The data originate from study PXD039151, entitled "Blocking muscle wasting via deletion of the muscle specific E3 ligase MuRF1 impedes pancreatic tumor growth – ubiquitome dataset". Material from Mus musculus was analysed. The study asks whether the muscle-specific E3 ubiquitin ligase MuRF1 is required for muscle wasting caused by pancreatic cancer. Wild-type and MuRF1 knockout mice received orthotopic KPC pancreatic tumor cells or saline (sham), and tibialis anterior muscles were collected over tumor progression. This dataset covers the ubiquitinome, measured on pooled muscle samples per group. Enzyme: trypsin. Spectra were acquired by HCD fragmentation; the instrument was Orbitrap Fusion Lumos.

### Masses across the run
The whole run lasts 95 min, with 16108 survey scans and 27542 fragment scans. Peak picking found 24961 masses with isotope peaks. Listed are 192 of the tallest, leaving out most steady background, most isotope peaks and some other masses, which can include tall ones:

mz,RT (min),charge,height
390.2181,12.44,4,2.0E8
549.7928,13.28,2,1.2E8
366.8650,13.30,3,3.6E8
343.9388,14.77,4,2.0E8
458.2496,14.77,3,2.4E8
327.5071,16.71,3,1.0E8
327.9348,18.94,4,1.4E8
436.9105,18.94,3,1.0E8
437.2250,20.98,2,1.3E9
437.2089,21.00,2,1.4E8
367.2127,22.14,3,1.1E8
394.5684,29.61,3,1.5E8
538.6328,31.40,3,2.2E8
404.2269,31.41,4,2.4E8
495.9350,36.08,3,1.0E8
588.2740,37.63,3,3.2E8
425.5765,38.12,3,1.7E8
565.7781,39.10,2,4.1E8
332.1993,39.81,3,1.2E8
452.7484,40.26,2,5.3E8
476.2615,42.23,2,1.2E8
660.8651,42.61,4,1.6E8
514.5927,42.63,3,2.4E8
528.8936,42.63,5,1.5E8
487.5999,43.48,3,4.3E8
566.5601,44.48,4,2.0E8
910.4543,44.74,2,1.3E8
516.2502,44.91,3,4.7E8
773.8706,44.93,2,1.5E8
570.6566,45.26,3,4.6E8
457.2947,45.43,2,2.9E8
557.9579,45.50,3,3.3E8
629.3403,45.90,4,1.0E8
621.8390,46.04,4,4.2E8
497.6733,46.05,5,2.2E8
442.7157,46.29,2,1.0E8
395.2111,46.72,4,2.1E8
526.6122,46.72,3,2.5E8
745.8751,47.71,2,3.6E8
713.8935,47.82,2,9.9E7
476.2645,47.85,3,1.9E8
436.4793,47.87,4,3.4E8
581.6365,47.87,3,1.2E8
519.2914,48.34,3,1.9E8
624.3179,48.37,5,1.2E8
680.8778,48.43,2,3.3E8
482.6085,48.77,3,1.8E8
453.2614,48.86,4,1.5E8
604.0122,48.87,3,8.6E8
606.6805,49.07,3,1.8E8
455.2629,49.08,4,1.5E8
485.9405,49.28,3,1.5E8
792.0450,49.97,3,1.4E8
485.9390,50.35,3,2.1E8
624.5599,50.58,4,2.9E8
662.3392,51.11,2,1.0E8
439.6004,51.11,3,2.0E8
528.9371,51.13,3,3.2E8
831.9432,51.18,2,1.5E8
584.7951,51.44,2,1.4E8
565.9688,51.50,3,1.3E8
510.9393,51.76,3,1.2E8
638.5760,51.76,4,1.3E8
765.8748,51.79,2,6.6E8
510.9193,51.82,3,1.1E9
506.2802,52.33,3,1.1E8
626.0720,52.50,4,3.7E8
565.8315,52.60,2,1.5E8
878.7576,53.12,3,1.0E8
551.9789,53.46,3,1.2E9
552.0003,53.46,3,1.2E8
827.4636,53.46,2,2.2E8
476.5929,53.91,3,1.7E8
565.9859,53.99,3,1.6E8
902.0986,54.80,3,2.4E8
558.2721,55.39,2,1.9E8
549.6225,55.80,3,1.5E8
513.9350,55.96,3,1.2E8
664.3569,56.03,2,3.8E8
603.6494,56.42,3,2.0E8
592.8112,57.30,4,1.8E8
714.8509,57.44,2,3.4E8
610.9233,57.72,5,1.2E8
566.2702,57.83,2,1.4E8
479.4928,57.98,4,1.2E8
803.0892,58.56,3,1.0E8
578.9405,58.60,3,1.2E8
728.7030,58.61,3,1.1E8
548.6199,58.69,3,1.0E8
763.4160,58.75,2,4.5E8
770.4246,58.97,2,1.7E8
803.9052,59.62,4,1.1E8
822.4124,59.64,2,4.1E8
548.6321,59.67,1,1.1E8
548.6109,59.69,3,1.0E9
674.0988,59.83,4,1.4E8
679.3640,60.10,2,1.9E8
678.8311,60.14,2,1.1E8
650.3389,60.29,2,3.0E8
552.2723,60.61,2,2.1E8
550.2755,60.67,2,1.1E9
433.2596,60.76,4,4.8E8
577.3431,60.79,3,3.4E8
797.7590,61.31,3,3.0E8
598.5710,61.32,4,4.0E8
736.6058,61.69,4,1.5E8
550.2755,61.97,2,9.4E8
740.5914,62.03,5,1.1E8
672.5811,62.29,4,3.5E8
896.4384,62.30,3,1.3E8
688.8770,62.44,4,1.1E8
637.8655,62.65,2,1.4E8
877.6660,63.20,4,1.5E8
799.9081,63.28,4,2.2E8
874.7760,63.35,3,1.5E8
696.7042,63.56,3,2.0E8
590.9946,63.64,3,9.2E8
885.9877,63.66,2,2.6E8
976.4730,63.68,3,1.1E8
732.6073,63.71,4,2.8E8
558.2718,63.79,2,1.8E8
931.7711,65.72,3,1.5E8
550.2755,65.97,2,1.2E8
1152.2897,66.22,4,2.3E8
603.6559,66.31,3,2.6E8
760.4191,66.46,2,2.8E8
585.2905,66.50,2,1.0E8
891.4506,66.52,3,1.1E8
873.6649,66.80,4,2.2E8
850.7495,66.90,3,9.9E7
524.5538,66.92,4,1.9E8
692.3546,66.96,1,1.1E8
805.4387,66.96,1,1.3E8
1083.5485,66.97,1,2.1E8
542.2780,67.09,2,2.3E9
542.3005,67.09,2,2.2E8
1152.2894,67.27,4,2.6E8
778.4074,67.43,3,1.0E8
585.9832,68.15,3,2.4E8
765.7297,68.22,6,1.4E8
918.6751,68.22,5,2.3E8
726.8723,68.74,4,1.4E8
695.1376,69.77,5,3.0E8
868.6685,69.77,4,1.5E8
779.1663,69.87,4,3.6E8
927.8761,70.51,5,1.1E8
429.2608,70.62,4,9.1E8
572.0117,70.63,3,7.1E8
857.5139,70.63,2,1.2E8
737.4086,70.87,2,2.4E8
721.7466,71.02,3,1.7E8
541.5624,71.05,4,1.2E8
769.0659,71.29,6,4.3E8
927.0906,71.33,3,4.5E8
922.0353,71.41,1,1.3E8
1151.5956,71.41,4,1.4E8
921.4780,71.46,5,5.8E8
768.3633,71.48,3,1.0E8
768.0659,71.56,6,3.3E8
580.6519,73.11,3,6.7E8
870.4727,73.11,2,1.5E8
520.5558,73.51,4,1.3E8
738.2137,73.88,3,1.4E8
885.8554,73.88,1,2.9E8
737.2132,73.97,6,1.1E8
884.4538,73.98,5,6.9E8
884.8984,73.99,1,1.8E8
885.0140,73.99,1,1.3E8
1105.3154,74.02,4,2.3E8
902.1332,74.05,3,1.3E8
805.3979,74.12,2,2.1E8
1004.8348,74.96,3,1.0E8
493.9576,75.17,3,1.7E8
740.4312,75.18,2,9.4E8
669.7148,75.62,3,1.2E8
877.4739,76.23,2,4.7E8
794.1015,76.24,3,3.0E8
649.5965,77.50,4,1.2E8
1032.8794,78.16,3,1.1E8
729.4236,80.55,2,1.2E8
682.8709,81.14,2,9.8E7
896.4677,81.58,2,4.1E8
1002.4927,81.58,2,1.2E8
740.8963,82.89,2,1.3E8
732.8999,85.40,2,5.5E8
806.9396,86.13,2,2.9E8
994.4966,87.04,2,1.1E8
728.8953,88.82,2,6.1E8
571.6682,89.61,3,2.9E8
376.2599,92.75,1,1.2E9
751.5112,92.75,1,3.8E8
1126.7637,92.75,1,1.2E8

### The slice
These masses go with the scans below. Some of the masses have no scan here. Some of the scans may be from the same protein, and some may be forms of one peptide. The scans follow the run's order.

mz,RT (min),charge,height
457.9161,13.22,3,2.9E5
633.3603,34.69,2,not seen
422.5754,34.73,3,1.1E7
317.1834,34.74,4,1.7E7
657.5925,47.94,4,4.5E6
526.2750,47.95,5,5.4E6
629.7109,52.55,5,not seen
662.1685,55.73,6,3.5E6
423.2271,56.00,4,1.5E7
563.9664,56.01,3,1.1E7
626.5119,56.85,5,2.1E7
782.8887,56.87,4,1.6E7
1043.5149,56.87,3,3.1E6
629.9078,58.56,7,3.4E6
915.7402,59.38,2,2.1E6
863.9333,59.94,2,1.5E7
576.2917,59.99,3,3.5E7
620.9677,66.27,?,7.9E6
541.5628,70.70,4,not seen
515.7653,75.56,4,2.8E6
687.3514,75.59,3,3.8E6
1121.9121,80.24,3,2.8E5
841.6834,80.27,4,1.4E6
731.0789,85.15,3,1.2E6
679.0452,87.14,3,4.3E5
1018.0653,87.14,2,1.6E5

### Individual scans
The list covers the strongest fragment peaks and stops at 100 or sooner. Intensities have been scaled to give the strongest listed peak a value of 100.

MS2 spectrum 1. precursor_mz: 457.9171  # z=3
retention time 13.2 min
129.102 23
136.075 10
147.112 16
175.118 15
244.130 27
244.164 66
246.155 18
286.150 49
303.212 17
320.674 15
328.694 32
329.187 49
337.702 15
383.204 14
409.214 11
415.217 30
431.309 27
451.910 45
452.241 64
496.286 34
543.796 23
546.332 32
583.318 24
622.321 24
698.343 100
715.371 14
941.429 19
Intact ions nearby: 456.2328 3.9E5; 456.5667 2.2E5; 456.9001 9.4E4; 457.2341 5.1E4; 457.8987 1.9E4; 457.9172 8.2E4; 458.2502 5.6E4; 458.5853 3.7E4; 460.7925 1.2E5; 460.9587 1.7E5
Peaks accounted for: y1 (147.112), y2 (303.212), y3 (431.309), y4 (546.332), y5 2+ (337.702), y9 2+ (543.796), b2 (286.150), b3 (383.204), b4 (496.286), b5 (583.318), b6 (698.343), b8 (941.429), y1-H2O (129.102), y5-H2O 2+ (328.694), y5-NH3 2+ (329.187), prec-H2O 3+ (451.910), prec-NH3 3+ (452.241), internal-DK (244.130)
Candidates, best first: {"[Acetyl]-SRPLSDQDKRK": "very high"}

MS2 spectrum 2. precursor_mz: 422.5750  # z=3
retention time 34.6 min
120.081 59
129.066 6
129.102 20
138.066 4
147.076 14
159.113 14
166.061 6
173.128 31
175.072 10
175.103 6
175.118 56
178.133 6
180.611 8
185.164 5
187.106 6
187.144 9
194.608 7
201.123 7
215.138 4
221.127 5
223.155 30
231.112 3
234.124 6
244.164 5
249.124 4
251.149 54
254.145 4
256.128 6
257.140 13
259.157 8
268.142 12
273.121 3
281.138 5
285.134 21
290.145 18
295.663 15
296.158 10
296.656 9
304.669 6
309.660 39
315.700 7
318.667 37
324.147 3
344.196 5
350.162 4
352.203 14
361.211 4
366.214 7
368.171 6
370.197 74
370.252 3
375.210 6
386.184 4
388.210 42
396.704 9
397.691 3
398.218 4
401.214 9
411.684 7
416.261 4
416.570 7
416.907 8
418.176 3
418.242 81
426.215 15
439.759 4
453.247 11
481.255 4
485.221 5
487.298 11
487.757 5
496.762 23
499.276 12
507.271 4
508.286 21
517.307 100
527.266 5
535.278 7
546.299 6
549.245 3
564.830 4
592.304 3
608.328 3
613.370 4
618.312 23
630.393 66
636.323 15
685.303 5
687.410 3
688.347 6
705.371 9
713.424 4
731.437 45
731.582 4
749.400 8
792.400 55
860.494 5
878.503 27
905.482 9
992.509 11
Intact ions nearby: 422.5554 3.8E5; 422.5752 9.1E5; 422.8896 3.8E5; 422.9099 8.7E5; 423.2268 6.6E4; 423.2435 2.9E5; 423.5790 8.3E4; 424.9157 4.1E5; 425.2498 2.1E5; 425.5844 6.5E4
Peaks accounted for: y1 (175.118), y2 (290.145), y3 (418.242), y4 (517.307), y4 2+ (259.157), y5 (630.393), y5 2+ (315.700), y6 (731.437), y7 (878.503), y7 2+ (439.759), y8 2+ (508.286), y9 2+ (564.830), b2 (251.149), b3 (388.210), b3 2+ (194.608), b4 (535.278), b4 2+ (268.142), b5 (636.323), b5 2+ (318.667), b6 (749.400), b6 2+ (375.210), b9 2+ (546.299), y2-NH3 (273.121), y3-NH3 (401.214), y5-NH3 (613.370), y6-H2O (713.424), y7-H2O (860.494), y8-H2O 2+ (499.276), b3-H2O (370.197), b5-H2O (618.312), b5-H2O 2+ (309.660), a2 (223.155), a5 (608.328), prec-H2O 3+ (416.570), prec-NH3 3+ (416.907), internal-TL-CO (187.144), internal-TL (215.138), internal-FT-CO (221.127), internal-FT-H2O (231.112), internal-FT (249.124), internal-HF-CO (257.140), internal-HF (285.134), internal-HFT-H2O (368.171), internal-HFT (386.184), internal-LHF (398.218), immonium F (120.081)
Candidates, best first: {"HLHFTLVKDR": "very high"}

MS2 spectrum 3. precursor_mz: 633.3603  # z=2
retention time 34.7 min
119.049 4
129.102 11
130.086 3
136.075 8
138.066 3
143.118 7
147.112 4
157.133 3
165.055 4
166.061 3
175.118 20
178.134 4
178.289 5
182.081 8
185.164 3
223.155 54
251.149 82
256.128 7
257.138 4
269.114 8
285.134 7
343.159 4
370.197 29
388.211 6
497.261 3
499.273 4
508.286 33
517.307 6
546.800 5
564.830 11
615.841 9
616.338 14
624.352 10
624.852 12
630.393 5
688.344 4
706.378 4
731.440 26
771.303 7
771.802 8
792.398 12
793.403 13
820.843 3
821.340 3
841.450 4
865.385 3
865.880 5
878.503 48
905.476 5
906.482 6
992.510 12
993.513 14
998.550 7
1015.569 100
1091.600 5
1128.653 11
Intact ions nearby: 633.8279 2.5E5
The same neutral mass as scan 2, in a different charge state and at about the same time. The peaks in common include that scan's b3, y1, y4, y5, y6, y7, y8 2+ and y9 2+.
Peaks accounted for: y1 (175.118), y4 (517.307), y5 (630.393), y6 (731.440), y7 (878.503), y8 (1015.569), y8 2+ (508.286), y9 (1128.653), y9 2+ (564.830), b2 (251.149), b3 (388.211), b9 (1091.600), y8-NH3 (998.550), b3-H2O (370.197), a2 (223.155), prec-H2O 2+ (624.352), prec-NH3 2+ (624.852), internal-HF-CO (257.138), internal-HF (285.134)
Candidates, best first: {"HLHFTLVKDR": "very high"}

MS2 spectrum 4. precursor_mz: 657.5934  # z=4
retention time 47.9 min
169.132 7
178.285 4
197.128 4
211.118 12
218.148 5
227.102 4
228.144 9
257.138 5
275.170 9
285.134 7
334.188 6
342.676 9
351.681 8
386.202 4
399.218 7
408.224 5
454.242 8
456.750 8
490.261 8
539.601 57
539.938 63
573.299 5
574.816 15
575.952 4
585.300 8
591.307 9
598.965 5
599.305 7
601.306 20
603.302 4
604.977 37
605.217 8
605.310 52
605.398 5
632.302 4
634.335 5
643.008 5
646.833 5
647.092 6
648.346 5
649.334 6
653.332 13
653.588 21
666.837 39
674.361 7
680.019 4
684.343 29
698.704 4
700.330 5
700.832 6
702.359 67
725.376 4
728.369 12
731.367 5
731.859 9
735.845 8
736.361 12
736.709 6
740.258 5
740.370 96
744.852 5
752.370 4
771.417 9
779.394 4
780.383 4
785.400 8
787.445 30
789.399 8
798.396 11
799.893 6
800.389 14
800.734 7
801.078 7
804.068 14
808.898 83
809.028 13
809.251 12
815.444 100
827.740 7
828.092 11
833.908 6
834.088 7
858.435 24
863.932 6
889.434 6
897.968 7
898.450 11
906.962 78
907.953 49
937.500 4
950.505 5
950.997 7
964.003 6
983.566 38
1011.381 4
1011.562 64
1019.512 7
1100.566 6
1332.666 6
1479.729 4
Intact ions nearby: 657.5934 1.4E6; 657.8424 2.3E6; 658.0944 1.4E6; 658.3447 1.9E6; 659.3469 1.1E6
Peaks accounted for: y2 (218.148), y3 (275.170), y5 (490.261), y6 (591.307), y7 (728.369), y11 2+ (585.300), y12 (1332.666), y12 2+ (666.837), y13 (1479.729), y13 2+ (740.370), y14 2+ (808.898), y14 3+ (539.601), y15 2+ (858.435), y16 2+ (906.962), y16 3+ (604.977), y19 3+ (725.376), y21 3+ (800.734), b2 (228.144), b4 (454.242), b5 (601.306), b6 (702.359), b6 2+ (351.681), b7 (815.444), b7 2+ (408.224), b8 2+ (456.750), b9 (1011.562), b10 2+ (574.816), b11 2+ (648.346), b16 2+ (950.505), b21 3+ (804.068), b22 3+ (827.740), y4-NH3 (386.202), y6-H2O (573.299), y13-H2O 2+ (731.367), y13-NH3 2+ (731.859), y14-H2O 2+ (799.893), y14-NH3 2+ (800.389), y16-H2O 2+ (897.968), y16-NH3 2+ (898.450), b2-NH3 (211.118), b6-H2O (684.343), b6-H2O 2+ (342.676), b7-H2O 2+ (399.218), a6 (674.361), a7 (787.445), a9 (983.566), prec-NH3 4+ (653.332), internal-PV-CO (169.132), internal-PV (197.128), internal-PE (227.102), internal-HF-CO (257.138), internal-HF (285.134), internal-PVH (334.188), y14 3+ 13C (539.938), y16 3+ 13C (605.310), prec-NH3 4+ 13C (653.588)
Candidates, best first: {"ARPEFTLPVHFYGRVEHTSQGAK": "very high"}

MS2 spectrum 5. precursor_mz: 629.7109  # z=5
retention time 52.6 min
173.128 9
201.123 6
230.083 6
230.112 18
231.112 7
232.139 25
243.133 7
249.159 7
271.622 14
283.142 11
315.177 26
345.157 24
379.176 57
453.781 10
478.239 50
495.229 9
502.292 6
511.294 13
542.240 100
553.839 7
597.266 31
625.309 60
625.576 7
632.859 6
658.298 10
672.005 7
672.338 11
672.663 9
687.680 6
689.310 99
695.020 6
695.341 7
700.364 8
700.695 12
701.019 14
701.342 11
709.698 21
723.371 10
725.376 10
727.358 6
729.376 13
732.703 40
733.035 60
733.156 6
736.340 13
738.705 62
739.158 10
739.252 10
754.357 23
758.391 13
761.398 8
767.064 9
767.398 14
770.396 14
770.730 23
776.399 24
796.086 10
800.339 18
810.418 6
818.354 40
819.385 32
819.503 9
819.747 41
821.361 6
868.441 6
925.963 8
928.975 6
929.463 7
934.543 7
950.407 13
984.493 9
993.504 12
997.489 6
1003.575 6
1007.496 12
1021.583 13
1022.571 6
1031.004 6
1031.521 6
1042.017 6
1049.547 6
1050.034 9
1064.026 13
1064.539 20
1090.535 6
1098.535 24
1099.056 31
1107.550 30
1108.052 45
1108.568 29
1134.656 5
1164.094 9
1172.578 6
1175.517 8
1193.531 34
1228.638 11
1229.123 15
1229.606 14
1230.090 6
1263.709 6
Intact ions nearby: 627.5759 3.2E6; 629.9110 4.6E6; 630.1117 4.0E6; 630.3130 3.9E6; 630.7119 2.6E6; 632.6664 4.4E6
Peaks accounted for: y2 (232.139), y3 (379.176), y4 (542.240), y4 2+ (271.622), y5 (689.310), y5 2+ (345.157), y6 (818.354), b2 (230.112), b4 (495.229), b5 (658.298), b6 (821.361), b7 (950.407), b9 (1193.531), b9 2+ (597.266), b14 2+ (925.963), b15 2+ (1007.496), b15 3+ (672.005), b16 2+ (1064.026), b16 3+ (709.698), b17 2+ (1107.550), b17 3+ (738.705), b18 2+ (1164.094), b18 3+ (776.399), b19 2+ (1228.638), b20 3+ (868.441), y3-CH4SO (315.177), y4-CH4SO (478.239), y5-CH4SO (625.309), y6-CH4SO (754.357), y6-H2O (800.339), b9-H2O (1175.517), b17-H2O 2+ (1098.535), b17-NH3 2+ (1099.056), internal-LS-CO (173.128), internal-LS (201.123), internal-LE (243.133), b15 3+ 13C (672.338), b17 2+ 13C (1108.052)
Candidates, best first: {"TQQHYYEKDPKRIYYLSLEFYM[Oxidation]GR": "very high"}

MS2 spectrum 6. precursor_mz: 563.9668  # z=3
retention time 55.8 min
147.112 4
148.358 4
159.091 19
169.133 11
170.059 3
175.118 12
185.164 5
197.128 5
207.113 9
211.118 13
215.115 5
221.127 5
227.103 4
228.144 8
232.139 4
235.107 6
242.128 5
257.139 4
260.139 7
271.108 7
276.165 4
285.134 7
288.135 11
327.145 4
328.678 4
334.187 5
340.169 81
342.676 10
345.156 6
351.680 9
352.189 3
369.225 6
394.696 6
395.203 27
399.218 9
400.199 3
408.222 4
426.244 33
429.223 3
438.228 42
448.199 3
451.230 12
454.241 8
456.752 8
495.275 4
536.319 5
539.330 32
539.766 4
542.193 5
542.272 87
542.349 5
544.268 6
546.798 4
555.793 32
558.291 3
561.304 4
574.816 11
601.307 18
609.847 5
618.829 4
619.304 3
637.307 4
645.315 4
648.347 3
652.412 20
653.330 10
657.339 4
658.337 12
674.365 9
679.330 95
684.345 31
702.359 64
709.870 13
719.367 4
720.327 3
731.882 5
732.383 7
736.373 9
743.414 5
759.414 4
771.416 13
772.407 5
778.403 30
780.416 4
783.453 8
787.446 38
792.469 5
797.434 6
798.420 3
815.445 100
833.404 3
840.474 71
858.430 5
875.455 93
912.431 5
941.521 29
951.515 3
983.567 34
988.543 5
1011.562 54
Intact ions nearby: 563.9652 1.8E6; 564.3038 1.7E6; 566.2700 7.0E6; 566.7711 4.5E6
Against scan 4, this peptide measures about 937.47 Da lighter. Recurring here: scan 4's b6, b6 2+, b7, b7 2+, b8 2+, b9, b10 2+ and b11 2+. Moved by the same mass, divided by the ion's charge: that scan's y12 to 395.203 (y3 here), y13 to 542.272 (y4 here), y14 2+ to 340.169 (y5 2+ here), y16 2+ to 438.228 (y7 2+ here).
Peaks accounted for: y1 (175.118), y2 (232.139), y3 (395.203), y4 (542.272), y5 (679.330), y5 2+ (340.169), y6 (778.403), y7 (875.455), y7 2+ (438.228), y8 (988.543), y10 2+ (618.829), y12 2+ (731.882), b2 (228.144), b4 (454.241), b5 (601.307), b6 (702.359), b6 2+ (351.680), b7 (815.445), b7 2+ (408.222), b8 2+ (456.752), b9 (1011.562), b10 2+ (574.816), b11 2+ (648.347), y2-NH3 (215.115), y7-NH3 (858.430), b2-NH3 (211.118), b6-H2O (684.345), b6-H2O 2+ (342.676), b7-H2O (797.434), b7-NH3 (798.420), b7-H2O 2+ (399.218), a4 (426.244), a6 (674.365), a7 (787.446), a9 (983.567), prec-NH3 3+ (558.291), internal-PV-CO (169.133), internal-PV (197.128), internal-PE (227.103), internal-HF-CO (257.139), internal-HF (285.134), internal-PVH (334.187), internal-HFY (448.199), y12 2+ 13C (732.383)
Candidates, best first: {"ARPEFTLPVHFYGR": "very high"}

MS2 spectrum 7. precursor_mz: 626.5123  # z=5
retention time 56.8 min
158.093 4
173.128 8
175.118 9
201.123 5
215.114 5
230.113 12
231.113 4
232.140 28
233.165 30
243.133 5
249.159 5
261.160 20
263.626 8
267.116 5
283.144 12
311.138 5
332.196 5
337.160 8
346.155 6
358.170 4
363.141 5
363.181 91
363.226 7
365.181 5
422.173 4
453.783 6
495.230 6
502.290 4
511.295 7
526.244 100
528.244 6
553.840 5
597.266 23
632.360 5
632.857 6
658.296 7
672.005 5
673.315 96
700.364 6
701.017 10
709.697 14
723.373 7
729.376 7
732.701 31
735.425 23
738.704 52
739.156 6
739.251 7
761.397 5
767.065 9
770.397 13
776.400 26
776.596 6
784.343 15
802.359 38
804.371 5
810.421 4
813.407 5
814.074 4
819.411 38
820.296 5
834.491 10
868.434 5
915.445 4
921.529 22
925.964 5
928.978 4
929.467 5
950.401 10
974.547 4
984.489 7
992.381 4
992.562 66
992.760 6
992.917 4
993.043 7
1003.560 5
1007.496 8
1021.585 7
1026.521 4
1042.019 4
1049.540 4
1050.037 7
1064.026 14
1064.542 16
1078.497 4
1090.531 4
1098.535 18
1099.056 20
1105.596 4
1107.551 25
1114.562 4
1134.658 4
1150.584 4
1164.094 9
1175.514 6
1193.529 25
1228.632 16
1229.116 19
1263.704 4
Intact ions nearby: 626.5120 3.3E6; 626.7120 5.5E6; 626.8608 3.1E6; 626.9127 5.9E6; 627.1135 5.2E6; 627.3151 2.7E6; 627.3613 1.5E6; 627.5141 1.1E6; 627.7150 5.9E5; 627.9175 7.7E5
Against scan 5, the neutral mass is about 15.99 Da lighter. Recurring here: scan 5's b16 3+, b17 2+, b17 3+, b18 2+, b18 3+, b19 2+, b20 3+ and y2. Moved by the same mass, divided by the ion's charge: scan 5's y3 to 363.181, y4 to 526.244, y4 2+ to 263.626, y5 to 673.315, y5 2+ to 337.160.
Peaks accounted for: y1 (175.118), y2 (232.140), y3 (363.181), y4 (526.244), y4 2+ (263.626), y5 (673.315), y5 2+ (337.160), y6 (802.359), y7 (915.445), b2 (230.113), b3 (358.170), b4 (495.230), b5 (658.296), b7 (950.401), b8 (1078.497), b9 (1193.529), b9 2+ (597.266), b14 2+ (925.964), b15 2+ (1007.496), b15 3+ (672.005), b16 2+ (1064.026), b16 3+ (709.697), b17 2+ (1107.551), b17 3+ (738.704), b18 2+ (1164.094), b18 3+ (776.400), b19 2+ (1228.632), b19 3+ (819.411), b20 3+ (868.434), y1-NH3 (158.093), y2-NH3 (215.114), y3-NH3 (346.155), y6-H2O (784.343), y9-NH3 (1098.535), b9-H2O (1175.514), internal-LS-CO (173.128), internal-LS (201.123), internal-LE (243.133), internal-FY-CO (283.144), internal-FY (311.138)
Candidates, best first: {"TQQHYYEKDPKRIYYLSLEFYMGR": "very high"}
Likely also present: FLASVSTVLTSK/2 at m/z 626.86, with b2 (261.160), b3 (332.196), y7 (735.425), y8 (834.491), y9 (921.529), y10 (992.562)

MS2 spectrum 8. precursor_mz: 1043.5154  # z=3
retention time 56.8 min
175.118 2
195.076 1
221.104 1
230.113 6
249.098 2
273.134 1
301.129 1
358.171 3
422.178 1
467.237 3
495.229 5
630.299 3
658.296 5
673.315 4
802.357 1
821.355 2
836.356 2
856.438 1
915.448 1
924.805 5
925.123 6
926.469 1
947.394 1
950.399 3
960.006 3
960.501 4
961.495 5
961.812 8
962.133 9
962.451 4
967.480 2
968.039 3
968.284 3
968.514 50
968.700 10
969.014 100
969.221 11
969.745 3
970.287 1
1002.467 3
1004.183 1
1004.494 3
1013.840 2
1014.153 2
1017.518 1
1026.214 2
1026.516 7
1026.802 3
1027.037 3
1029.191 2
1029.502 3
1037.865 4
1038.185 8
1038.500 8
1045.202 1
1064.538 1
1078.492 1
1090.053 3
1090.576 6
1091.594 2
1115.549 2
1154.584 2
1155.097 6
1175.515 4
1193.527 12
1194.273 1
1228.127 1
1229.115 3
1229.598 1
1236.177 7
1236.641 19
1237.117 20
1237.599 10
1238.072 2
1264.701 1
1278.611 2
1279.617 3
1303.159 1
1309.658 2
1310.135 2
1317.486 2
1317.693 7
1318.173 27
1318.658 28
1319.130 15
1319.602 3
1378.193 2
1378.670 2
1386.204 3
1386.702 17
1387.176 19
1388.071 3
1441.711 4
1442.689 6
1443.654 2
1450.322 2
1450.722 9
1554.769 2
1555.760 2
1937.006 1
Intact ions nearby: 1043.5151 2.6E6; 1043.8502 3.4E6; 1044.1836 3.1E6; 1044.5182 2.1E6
The same neutral mass as scan 7, at another charge and at about the same time. Shared peaks include that scan's b5, b7, b8, b9, y1, y5, y6 and y7.
Peaks accounted for: y1 (175.118), y5 (673.315), y6 (802.357), y7 (915.448), y8 (1002.467), y9 (1115.549), y10 (1278.611), y12 (1554.769), y15 2+ (968.514), y17 2+ (1090.053), y18 2+ (1154.584), y21 2+ (1386.204), b2 (230.113), b3 (358.171), b4 (495.229), b5 (658.296), b6 (821.355), b7 (950.399), b8 (1078.492), b9 (1193.527), y15-NH3 2+ (960.006), y16-NH3 2+ (1017.518), y22-NH3 2+ (1441.711), b9-H2O (1175.515), b18-H2O 2+ (1155.097), a4 (467.237), a5 (630.299), y15-NH3 2+ 13C (960.501), y15 2+ 13C (969.014), y10 13C (1279.617), y12 13C (1555.760)
Candidates, best first: {"TQQHYYEKDPKRIYYLSLEFYMGR": "very high"}

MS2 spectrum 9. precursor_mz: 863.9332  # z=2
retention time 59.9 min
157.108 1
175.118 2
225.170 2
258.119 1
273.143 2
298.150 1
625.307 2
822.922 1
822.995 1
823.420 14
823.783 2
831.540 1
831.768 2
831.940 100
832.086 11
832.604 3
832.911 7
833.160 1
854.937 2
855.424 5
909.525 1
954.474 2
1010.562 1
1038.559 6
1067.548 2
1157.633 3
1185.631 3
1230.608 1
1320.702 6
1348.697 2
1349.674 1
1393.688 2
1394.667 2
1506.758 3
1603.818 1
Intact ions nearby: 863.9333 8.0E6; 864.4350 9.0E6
Peaks accounted for: y1 (175.118), b7 (909.525), b8 (1038.559), b9 (1185.631), b10 (1348.697), y1-H2O (157.108), y5-CH4SO (625.307), y8-CH4SO (954.474), y9-CH4SO (1067.548), y11-CH4SO (1393.688), y12-CH4SO (1506.758), a8 (1010.562), a9 (1157.633), a10 (1320.702), prec-CH4SO 2+ (831.940), prec-H2O 2+ (854.937), prec-NH3 2+ (855.424)
Candidates, best first: {"RIYYLSLEFYM[Oxidation]GR": "high"}

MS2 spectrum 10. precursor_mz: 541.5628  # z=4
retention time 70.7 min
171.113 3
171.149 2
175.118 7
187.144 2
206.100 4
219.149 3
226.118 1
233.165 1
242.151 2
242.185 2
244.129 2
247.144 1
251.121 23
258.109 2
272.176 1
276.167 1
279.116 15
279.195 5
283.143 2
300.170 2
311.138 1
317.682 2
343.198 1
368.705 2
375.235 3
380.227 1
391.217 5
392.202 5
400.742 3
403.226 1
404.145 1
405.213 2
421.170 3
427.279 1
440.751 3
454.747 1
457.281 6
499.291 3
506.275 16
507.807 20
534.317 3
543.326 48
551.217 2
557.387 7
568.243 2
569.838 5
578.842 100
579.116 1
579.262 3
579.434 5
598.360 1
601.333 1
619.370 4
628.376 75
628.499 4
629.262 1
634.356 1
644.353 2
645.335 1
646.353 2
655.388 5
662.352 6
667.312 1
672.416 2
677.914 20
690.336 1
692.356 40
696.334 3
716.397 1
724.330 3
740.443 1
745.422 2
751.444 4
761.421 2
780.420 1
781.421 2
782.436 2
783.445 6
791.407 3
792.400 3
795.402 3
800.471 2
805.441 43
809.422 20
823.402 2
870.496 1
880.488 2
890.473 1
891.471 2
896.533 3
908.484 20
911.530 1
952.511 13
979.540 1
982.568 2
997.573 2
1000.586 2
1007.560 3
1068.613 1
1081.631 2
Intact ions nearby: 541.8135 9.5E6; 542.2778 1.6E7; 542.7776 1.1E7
Peaks accounted for: y1 (175.118), y4 (557.387), y4 2+ (279.195), y5 (672.416), y6 (800.471), y6 2+ (400.742), y7 2+ (457.281), y8 2+ (507.807), y9 2+ (543.326), y10 2+ (578.842), y11 2+ (628.376), y12 2+ (677.914), y13 2+ (751.444), b2 (242.185), b4 (499.291), b5 (662.352), b6 (809.422), b6 2+ (405.213), b7 (908.484), b7 2+ (454.747), b8 (1007.560), y3-NH3 (427.279), y5-NH3 (655.388), y6-NH3 (783.445), y7-NH3 (896.533), y8-NH3 (997.573), y9-NH3 (1068.613), y9-H2O 2+ (534.317), y10-H2O 2+ (569.838), y11-H2O 2+ (619.370), y16-H2O 2+ (952.511), b5-NH3 (645.335), b6-H2O (791.407), b6-NH3 (792.400), b7-H2O (890.473), b7-NH3 (891.471), b14-NH3 2+ (795.402), a5 (634.356), a6 (781.421), a7 (880.488), internal-VA (171.113), internal-FV-CO (219.149), internal-AAT-H2O (226.118), internal-LQ (242.151), internal-AAT (244.129), internal-FV (247.144), internal-QE (258.109), internal-YF-CO (283.143), internal-YF (311.138), internal-TLQ (343.198), internal-QEY (421.170), internal-QEYF (568.243)
Candidates, best first: {"LKQEYFVVAATLQDIIRR": "very high"}
Likely also present: MFLWMVTR/2 at m/z 542.28, with y2 (276.167), b2 (279.116), y3 (375.235), b3 (392.202), y4 (506.275), y5 (692.356), y6 (805.441)

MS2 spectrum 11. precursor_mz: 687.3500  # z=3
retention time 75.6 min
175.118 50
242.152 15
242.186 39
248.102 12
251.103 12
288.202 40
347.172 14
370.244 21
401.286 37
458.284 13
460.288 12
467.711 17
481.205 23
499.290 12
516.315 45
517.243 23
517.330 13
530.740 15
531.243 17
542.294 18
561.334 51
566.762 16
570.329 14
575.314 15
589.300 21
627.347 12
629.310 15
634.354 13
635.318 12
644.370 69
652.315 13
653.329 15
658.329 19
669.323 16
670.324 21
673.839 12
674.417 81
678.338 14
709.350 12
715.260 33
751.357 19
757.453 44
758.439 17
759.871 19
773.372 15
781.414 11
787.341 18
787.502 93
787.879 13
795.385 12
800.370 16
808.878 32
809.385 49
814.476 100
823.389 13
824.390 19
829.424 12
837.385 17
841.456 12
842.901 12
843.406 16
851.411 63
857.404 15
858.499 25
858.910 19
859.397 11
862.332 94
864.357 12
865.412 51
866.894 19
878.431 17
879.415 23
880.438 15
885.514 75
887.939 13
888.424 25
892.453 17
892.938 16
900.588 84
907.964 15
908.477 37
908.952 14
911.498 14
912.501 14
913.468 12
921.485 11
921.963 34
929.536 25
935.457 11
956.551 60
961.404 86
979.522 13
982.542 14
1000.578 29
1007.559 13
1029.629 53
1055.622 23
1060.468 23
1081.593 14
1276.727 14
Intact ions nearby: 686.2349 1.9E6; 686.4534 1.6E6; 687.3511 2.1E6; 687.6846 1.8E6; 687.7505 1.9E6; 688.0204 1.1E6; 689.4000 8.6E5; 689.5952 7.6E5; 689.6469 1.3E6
Peaks accounted for: y1 (175.118), y2 (288.202), y3 (401.286), y4 (516.315), y5 (644.370), y6 (757.453), y7 (858.499), y8 (929.536), y9 (1000.578), b2 (242.186), b3 (370.244), b5 (715.260), b6 (862.332), b7 (961.404), b7 2+ (481.205), b8 (1060.468), b8 2+ (530.740), y4-NH3 (499.290), y5-NH3 (627.347), y8-NH3 (912.501), y14-NH3 2+ (837.385), b8 2+ 13C (531.243)
Candidates, best first: {"LKQEYFVVAATLQDIIR, carrying an iron(III) ion in place of three protons (+52.911 Da) at an undetermined site": "high"}

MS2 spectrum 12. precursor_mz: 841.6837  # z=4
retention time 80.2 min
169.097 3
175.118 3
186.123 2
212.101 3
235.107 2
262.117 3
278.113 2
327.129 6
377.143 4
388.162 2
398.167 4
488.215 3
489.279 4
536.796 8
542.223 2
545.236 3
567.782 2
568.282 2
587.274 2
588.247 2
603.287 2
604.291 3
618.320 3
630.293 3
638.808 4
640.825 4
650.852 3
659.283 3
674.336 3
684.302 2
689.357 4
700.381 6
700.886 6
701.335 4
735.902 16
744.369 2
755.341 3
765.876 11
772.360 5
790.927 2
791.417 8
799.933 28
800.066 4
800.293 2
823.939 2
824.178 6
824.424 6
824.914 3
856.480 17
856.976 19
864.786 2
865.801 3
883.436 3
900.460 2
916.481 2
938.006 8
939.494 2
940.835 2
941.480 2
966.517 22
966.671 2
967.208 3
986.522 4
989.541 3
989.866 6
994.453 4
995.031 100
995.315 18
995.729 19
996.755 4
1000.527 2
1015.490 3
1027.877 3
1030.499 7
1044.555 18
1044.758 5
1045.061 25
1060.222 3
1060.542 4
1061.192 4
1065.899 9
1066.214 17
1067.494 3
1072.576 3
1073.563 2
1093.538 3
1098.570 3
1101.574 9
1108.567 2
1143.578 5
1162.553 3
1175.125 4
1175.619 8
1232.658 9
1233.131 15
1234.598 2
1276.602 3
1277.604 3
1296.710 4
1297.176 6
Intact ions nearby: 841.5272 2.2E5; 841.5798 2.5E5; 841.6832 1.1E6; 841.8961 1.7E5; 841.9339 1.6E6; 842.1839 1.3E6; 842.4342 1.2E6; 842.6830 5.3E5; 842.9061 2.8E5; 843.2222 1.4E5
Peaks accounted for: y1 (175.118), y4 (489.279), y5 (618.320), y6 (689.357), y8 (916.481), y9 (1072.576), y9 2+ (536.796), y11 2+ (650.852), y12 2+ (700.381), y13 2+ (735.902), y14 2+ (799.933), y15 2+ (856.480), y16 2+ (938.006), y17 2+ (966.517), y18 2+ (995.031), y19 2+ (1044.555), y20 2+ (1101.574), y21 2+ (1175.125), y23 3+ (864.786), y26 3+ (989.541), y27 3+ (1027.877), y28 3+ (1065.899), b2 (169.097), b4 (398.167), b5 (545.236), b6 (659.283), b7 (772.360), b8 (900.460), b9 (1015.490), b10 (1162.553), b11 (1276.602), b11 2+ (638.808), b16 2+ (883.436), y14-H2O 2+ (790.927), y14-NH3 2+ (791.417), y18-NH3 2+ (986.522), b7-NH3 (755.341), b11-NH3 2+ (630.293), a7 (744.369), internal-PN (212.101), internal-FN (262.117), internal-GGY (278.113), internal-PND (327.129), internal-NDF (377.143), y12 2+ 13C (700.886), y15 2+ 13C (856.976), y19 2+ 13C (1045.061), y21 2+ 13C (1175.619), b11 13C (1277.604)
Candidates, best first: {"APNDFNLKDFNVGGYIQAVLDRNLAENISR": "very high"}

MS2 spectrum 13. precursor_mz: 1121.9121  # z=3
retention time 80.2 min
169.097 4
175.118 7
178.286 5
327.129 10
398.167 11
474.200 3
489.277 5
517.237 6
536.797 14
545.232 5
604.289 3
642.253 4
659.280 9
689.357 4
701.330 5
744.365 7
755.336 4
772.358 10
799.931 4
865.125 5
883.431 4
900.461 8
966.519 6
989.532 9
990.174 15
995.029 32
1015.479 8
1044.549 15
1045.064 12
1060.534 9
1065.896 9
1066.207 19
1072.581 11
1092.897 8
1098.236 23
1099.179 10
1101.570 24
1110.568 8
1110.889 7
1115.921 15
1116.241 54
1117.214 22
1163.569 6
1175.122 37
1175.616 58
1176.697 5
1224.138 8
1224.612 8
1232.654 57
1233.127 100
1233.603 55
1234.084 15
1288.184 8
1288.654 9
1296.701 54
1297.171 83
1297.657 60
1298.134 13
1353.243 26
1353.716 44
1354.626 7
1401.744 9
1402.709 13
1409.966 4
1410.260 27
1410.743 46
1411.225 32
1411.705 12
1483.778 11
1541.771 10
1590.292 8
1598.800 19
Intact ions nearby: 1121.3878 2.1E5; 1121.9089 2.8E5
Same neutral mass as scan 12, at another charge and at about the same time. Shared peaks include scan 12's y9, y9 2+, y14 2+, y17 2+, y18 2+, y19 2+, y20 2+ and y21 2+.
Peaks accounted for: y1 (175.118), y4 (489.277), y6 (689.357), y9 (1072.581), y9 2+ (536.797), y14 2+ (799.931), y17 2+ (966.519), y18 2+ (995.029), y19 2+ (1044.549), y20 2+ (1101.570), y21 2+ (1175.122), y22 2+ (1232.654), y23 2+ (1296.701), y24 2+ (1353.243), y25 2+ (1410.260), y26 2+ (1483.778), b2 (169.097), b4 (398.167), b5 (545.232), b6 (659.280), b7 (772.358), b8 (900.461), b9 (1015.479), b16 2+ (883.431), b22 2+ (1224.612), y22-NH3 2+ (1224.138), y23-NH3 2+ (1288.184), y25-NH3 2+ (1401.744), b6-NH3 (642.253), b7-NH3 (755.336), a5 (517.237), a7 (744.365), prec-H2O 3+ (1115.921), prec-NH3 3+ (1116.241), internal-PND (327.129), internal-PNDF (474.200), y21 2+ 13C (1175.616)
Candidates, best first: {"APNDFNLKDFNVGGYIQAVLDRNLAENISR": "very high"}

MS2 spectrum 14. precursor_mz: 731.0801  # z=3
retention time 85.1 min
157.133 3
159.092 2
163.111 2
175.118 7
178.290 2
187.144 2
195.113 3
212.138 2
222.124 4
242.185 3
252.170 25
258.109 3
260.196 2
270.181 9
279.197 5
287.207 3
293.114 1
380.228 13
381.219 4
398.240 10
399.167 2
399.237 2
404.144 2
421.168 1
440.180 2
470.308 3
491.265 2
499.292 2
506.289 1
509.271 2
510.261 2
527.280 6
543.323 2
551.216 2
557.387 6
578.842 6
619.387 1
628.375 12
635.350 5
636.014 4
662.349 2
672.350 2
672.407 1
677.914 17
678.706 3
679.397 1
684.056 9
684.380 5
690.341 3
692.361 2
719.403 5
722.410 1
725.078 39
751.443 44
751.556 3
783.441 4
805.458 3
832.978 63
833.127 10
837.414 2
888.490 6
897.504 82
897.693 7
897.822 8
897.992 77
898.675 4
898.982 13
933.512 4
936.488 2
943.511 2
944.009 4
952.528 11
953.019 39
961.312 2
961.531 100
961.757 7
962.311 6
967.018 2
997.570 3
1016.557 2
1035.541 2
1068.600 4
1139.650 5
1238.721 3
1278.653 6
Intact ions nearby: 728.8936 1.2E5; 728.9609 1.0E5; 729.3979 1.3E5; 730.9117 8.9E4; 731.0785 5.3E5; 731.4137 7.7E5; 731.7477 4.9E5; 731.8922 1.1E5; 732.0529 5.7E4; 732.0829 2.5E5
Compared with scan 10, this peptide measures about 28.00 Da heavier. Recurring here: that scan's y4, y4 2+, y5, y9 2+, y10 2+, y11 2+, y12 2+ and y13 2+. Shifted by that mass: that scan's b2 to 270.181, b4 to 527.280, b5 to 690.341, b6 to 837.414, b7 to 936.488.
Peaks accounted for: y1 (175.118), y4 (557.387), y4 2+ (279.197), y5 (672.407), y9 2+ (543.323), y10 2+ (578.842), y11 2+ (628.375), y12 2+ (677.914), y13 2+ (751.443), y14 2+ (832.978), y15 2+ (897.504), y16 2+ (961.531), y17 3+ (684.056), b2 (270.181), b3 (398.240), b4 (527.280), b5 (690.341), b6 (837.414), b7 (936.488), b8 (1035.541), b11 (1278.653), y6-NH3 (783.441), y8-NH3 (997.570), y8-NH3 2+ (499.292), y9-NH3 (1068.600), y10-NH3 (1139.650), y11-NH3 (1238.721), y15-H2O 2+ (888.490), y16-H2O 2+ (952.528), y16-NH3 2+ (953.019), y17-H2O 2+ (1016.557), b2-H2O (252.170), b3-H2O (380.228), b3-NH3 (381.219), b4-H2O (509.271), b4-NH3 (510.261), a2 (242.185), a5 (662.349), prec-H2O 3+ (725.078), internal-QE (258.109), internal-EY (293.114), internal-QEY (421.168), internal-EYF (440.180)
Candidates, best first: {"[Formyl]-LKQEYFVVAATLQDIIRR": "high"}

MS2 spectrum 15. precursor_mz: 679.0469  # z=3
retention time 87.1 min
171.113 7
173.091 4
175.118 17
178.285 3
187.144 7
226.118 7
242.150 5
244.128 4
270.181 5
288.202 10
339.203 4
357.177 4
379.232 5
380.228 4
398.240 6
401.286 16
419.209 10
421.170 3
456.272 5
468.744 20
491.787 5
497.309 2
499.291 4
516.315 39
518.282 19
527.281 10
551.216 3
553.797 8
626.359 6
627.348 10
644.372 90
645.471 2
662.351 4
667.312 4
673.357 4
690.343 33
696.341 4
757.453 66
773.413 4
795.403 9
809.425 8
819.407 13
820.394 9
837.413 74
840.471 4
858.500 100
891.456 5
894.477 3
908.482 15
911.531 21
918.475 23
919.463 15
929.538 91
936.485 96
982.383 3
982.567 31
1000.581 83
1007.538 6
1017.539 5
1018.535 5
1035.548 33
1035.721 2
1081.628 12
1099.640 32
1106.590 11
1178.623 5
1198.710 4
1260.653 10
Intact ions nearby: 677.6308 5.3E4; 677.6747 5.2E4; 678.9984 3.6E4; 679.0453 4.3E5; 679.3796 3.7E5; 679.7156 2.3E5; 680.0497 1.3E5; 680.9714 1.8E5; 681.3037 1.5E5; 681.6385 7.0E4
Against scan 14, the neutral mass is about 156.10 Da lighter. The peaks in common include scan 14's b2, b3, b4, b5, b6, b7, b8 and y1. Moved by the same mass: that scan's y4 to 401.286 (y3 here), y5 to 516.315 (y4 here).
Peaks accounted for: y1 (175.118), y2 (288.202), y3 (401.286), y4 (516.315), y5 (644.372), y6 (757.453), y6 2+ (379.232), y7 (858.500), y8 (929.538), y9 (1000.581), y10 (1099.640), y11 (1198.710), b2 (270.181), b3 (398.240), b4 (527.281), b5 (690.343), b6 (837.413), b6 2+ (419.209), b7 (936.485), b7 2+ (468.744), b8 (1035.548), b8 2+ (518.282), b9 (1106.590), b9 2+ (553.797), y4-NH3 (499.291), y5-H2O (626.359), y5-NH3 (627.348), y8-H2O (911.531), y8-H2O 2+ (456.272), y9-H2O (982.567), y9-H2O 2+ (491.787), y10-H2O (1081.628), b3-H2O (380.228), b6-H2O (819.407), b6-NH3 (820.394), b7-H2O (918.475), b7-NH3 (919.463), b8-H2O (1017.539), b11-H2O (1260.653), a5 (662.351), a7 (908.482), internal-VA (171.113), internal-AT (173.091), internal-AAT-H2O (226.118), internal-LQ (242.150), internal-AAT (244.128), internal-LQD (357.177), internal-QEY (421.170), b8-H2O 13C (1018.535)
Candidates, best first: {"[Formyl]-LKQEYFVVAATLQDIIR": "moderate"}

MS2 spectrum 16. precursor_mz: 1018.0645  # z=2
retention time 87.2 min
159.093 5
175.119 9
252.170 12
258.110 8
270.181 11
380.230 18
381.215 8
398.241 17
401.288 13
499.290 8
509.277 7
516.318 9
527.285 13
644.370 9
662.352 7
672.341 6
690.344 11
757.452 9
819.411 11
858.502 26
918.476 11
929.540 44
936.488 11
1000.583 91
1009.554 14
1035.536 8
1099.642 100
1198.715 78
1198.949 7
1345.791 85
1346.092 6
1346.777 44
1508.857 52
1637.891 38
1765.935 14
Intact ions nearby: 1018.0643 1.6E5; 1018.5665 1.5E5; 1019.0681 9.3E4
Compared with scan 14, this peptide measures about 156.10 Da lighter. Recurring here: scan 14's b2, b3, b4, b5, b7, b8 and y1. Shifted by that mass: scan 14's y4 to 401.288 (y3 here).
Peaks accounted for: y1 (175.119), y3 (401.288), y4 (516.318), y5 (644.370), y6 (757.452), y7 (858.502), y8 (929.540), y9 (1000.583), y10 (1099.642), y11 (1198.715), y12 (1345.791), y13 (1508.857), y14 (1637.891), y15 (1765.935), b2 (270.181), b3 (398.241), b4 (527.285), b5 (690.344), b7 (936.488), b8 (1035.536), y4-NH3 (499.290), b2-H2O (252.170), b3-H2O (380.230), b3-NH3 (381.215), b4-H2O (509.277), b5-H2O (672.341), b6-H2O (819.411), b7-H2O (918.476), a5 (662.352), prec-NH3 2+ (1009.554), internal-QE (258.110)
Candidates, best first: {"[Formyl]-LKQEYFVVAATLQDIIR": "high"}

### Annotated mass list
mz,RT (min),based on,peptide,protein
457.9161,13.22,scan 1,[Acetyl]-SRPLSDQDKRK,Pygm
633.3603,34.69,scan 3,HLHFTLVKDR,Pygm (or a close relative)
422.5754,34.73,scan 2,HLHFTLVKDR,Pygm (or a close relative)
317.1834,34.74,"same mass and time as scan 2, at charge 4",HLHFTLVKDR,Pygm (or a close relative)
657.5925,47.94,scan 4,ARPEFTLPVHFYGRVEHTSQGAK,Pygm
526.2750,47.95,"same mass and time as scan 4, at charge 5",ARPEFTLPVHFYGRVEHTSQGAK,Pygm
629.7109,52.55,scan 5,TQQHYYEKDPKRIYYLSLEFYM[Oxidation]GR,Pygm
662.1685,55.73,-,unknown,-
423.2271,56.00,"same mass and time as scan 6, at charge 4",ARPEFTLPVHFYGR,Pygm
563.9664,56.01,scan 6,ARPEFTLPVHFYGR,Pygm
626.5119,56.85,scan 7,TQQHYYEKDPKRIYYLSLEFYMGR,Pygm
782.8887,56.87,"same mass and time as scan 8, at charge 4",TQQHYYEKDPKRIYYLSLEFYMGR,Pygm
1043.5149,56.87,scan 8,TQQHYYEKDPKRIYYLSLEFYMGR,Pygm
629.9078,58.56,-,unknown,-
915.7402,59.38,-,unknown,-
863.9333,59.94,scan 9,RIYYLSLEFYM[Oxidation]GR,Pygm (or a close relative)
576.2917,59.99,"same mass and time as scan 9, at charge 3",RIYYLSLEFYM[Oxidation]GR,Pygm (or a close relative)
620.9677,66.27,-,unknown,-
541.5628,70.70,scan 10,LKQEYFVVAATLQDIIRR,Pygm (or a close relative)
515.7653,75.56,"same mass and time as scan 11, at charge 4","LKQEYFVVAATLQDIIR and an iron(III) ion in place of three protons (+52.911 Da), position not fixed by the fragments",Pygm (or a close relative)
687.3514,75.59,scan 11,"LKQEYFVVAATLQDIIR, carrying an iron(III) ion in place of three protons (+52.911 Da) at an undetermined site",Pygm (or a close relative)
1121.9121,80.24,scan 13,APNDFNLKDFNVGGYIQAVLDRNLAENISR,Pygm
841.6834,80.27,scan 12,APNDFNLKDFNVGGYIQAVLDRNLAENISR,Pygm
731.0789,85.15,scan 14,[Formyl]-LKQEYFVVAATLQDIIRR,Pygm (or a close relative)
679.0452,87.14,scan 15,[Formyl]-LKQEYFVVAATLQDIIR (uncertain),"Pygm (or a close relative), if the peptide is right"
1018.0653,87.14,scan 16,[Formyl]-LKQEYFVVAATLQDIIR,Pygm (or a close relative)

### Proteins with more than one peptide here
- Scans 1, 2, 3, 4, 5, 6, 7, 8, 9, 10, 11, 12, 13, 14 and 16: 9 peptides of Glycogen phosphorylase, muscle form (Pygm, Q9WUB3). These scans cover residues 2-12, 35-44, 71-94, 193-215, 249-278 and 294-311 of its 842 residues. 4 of the peptides could also come from a close relative. Scan 15 may belong here too.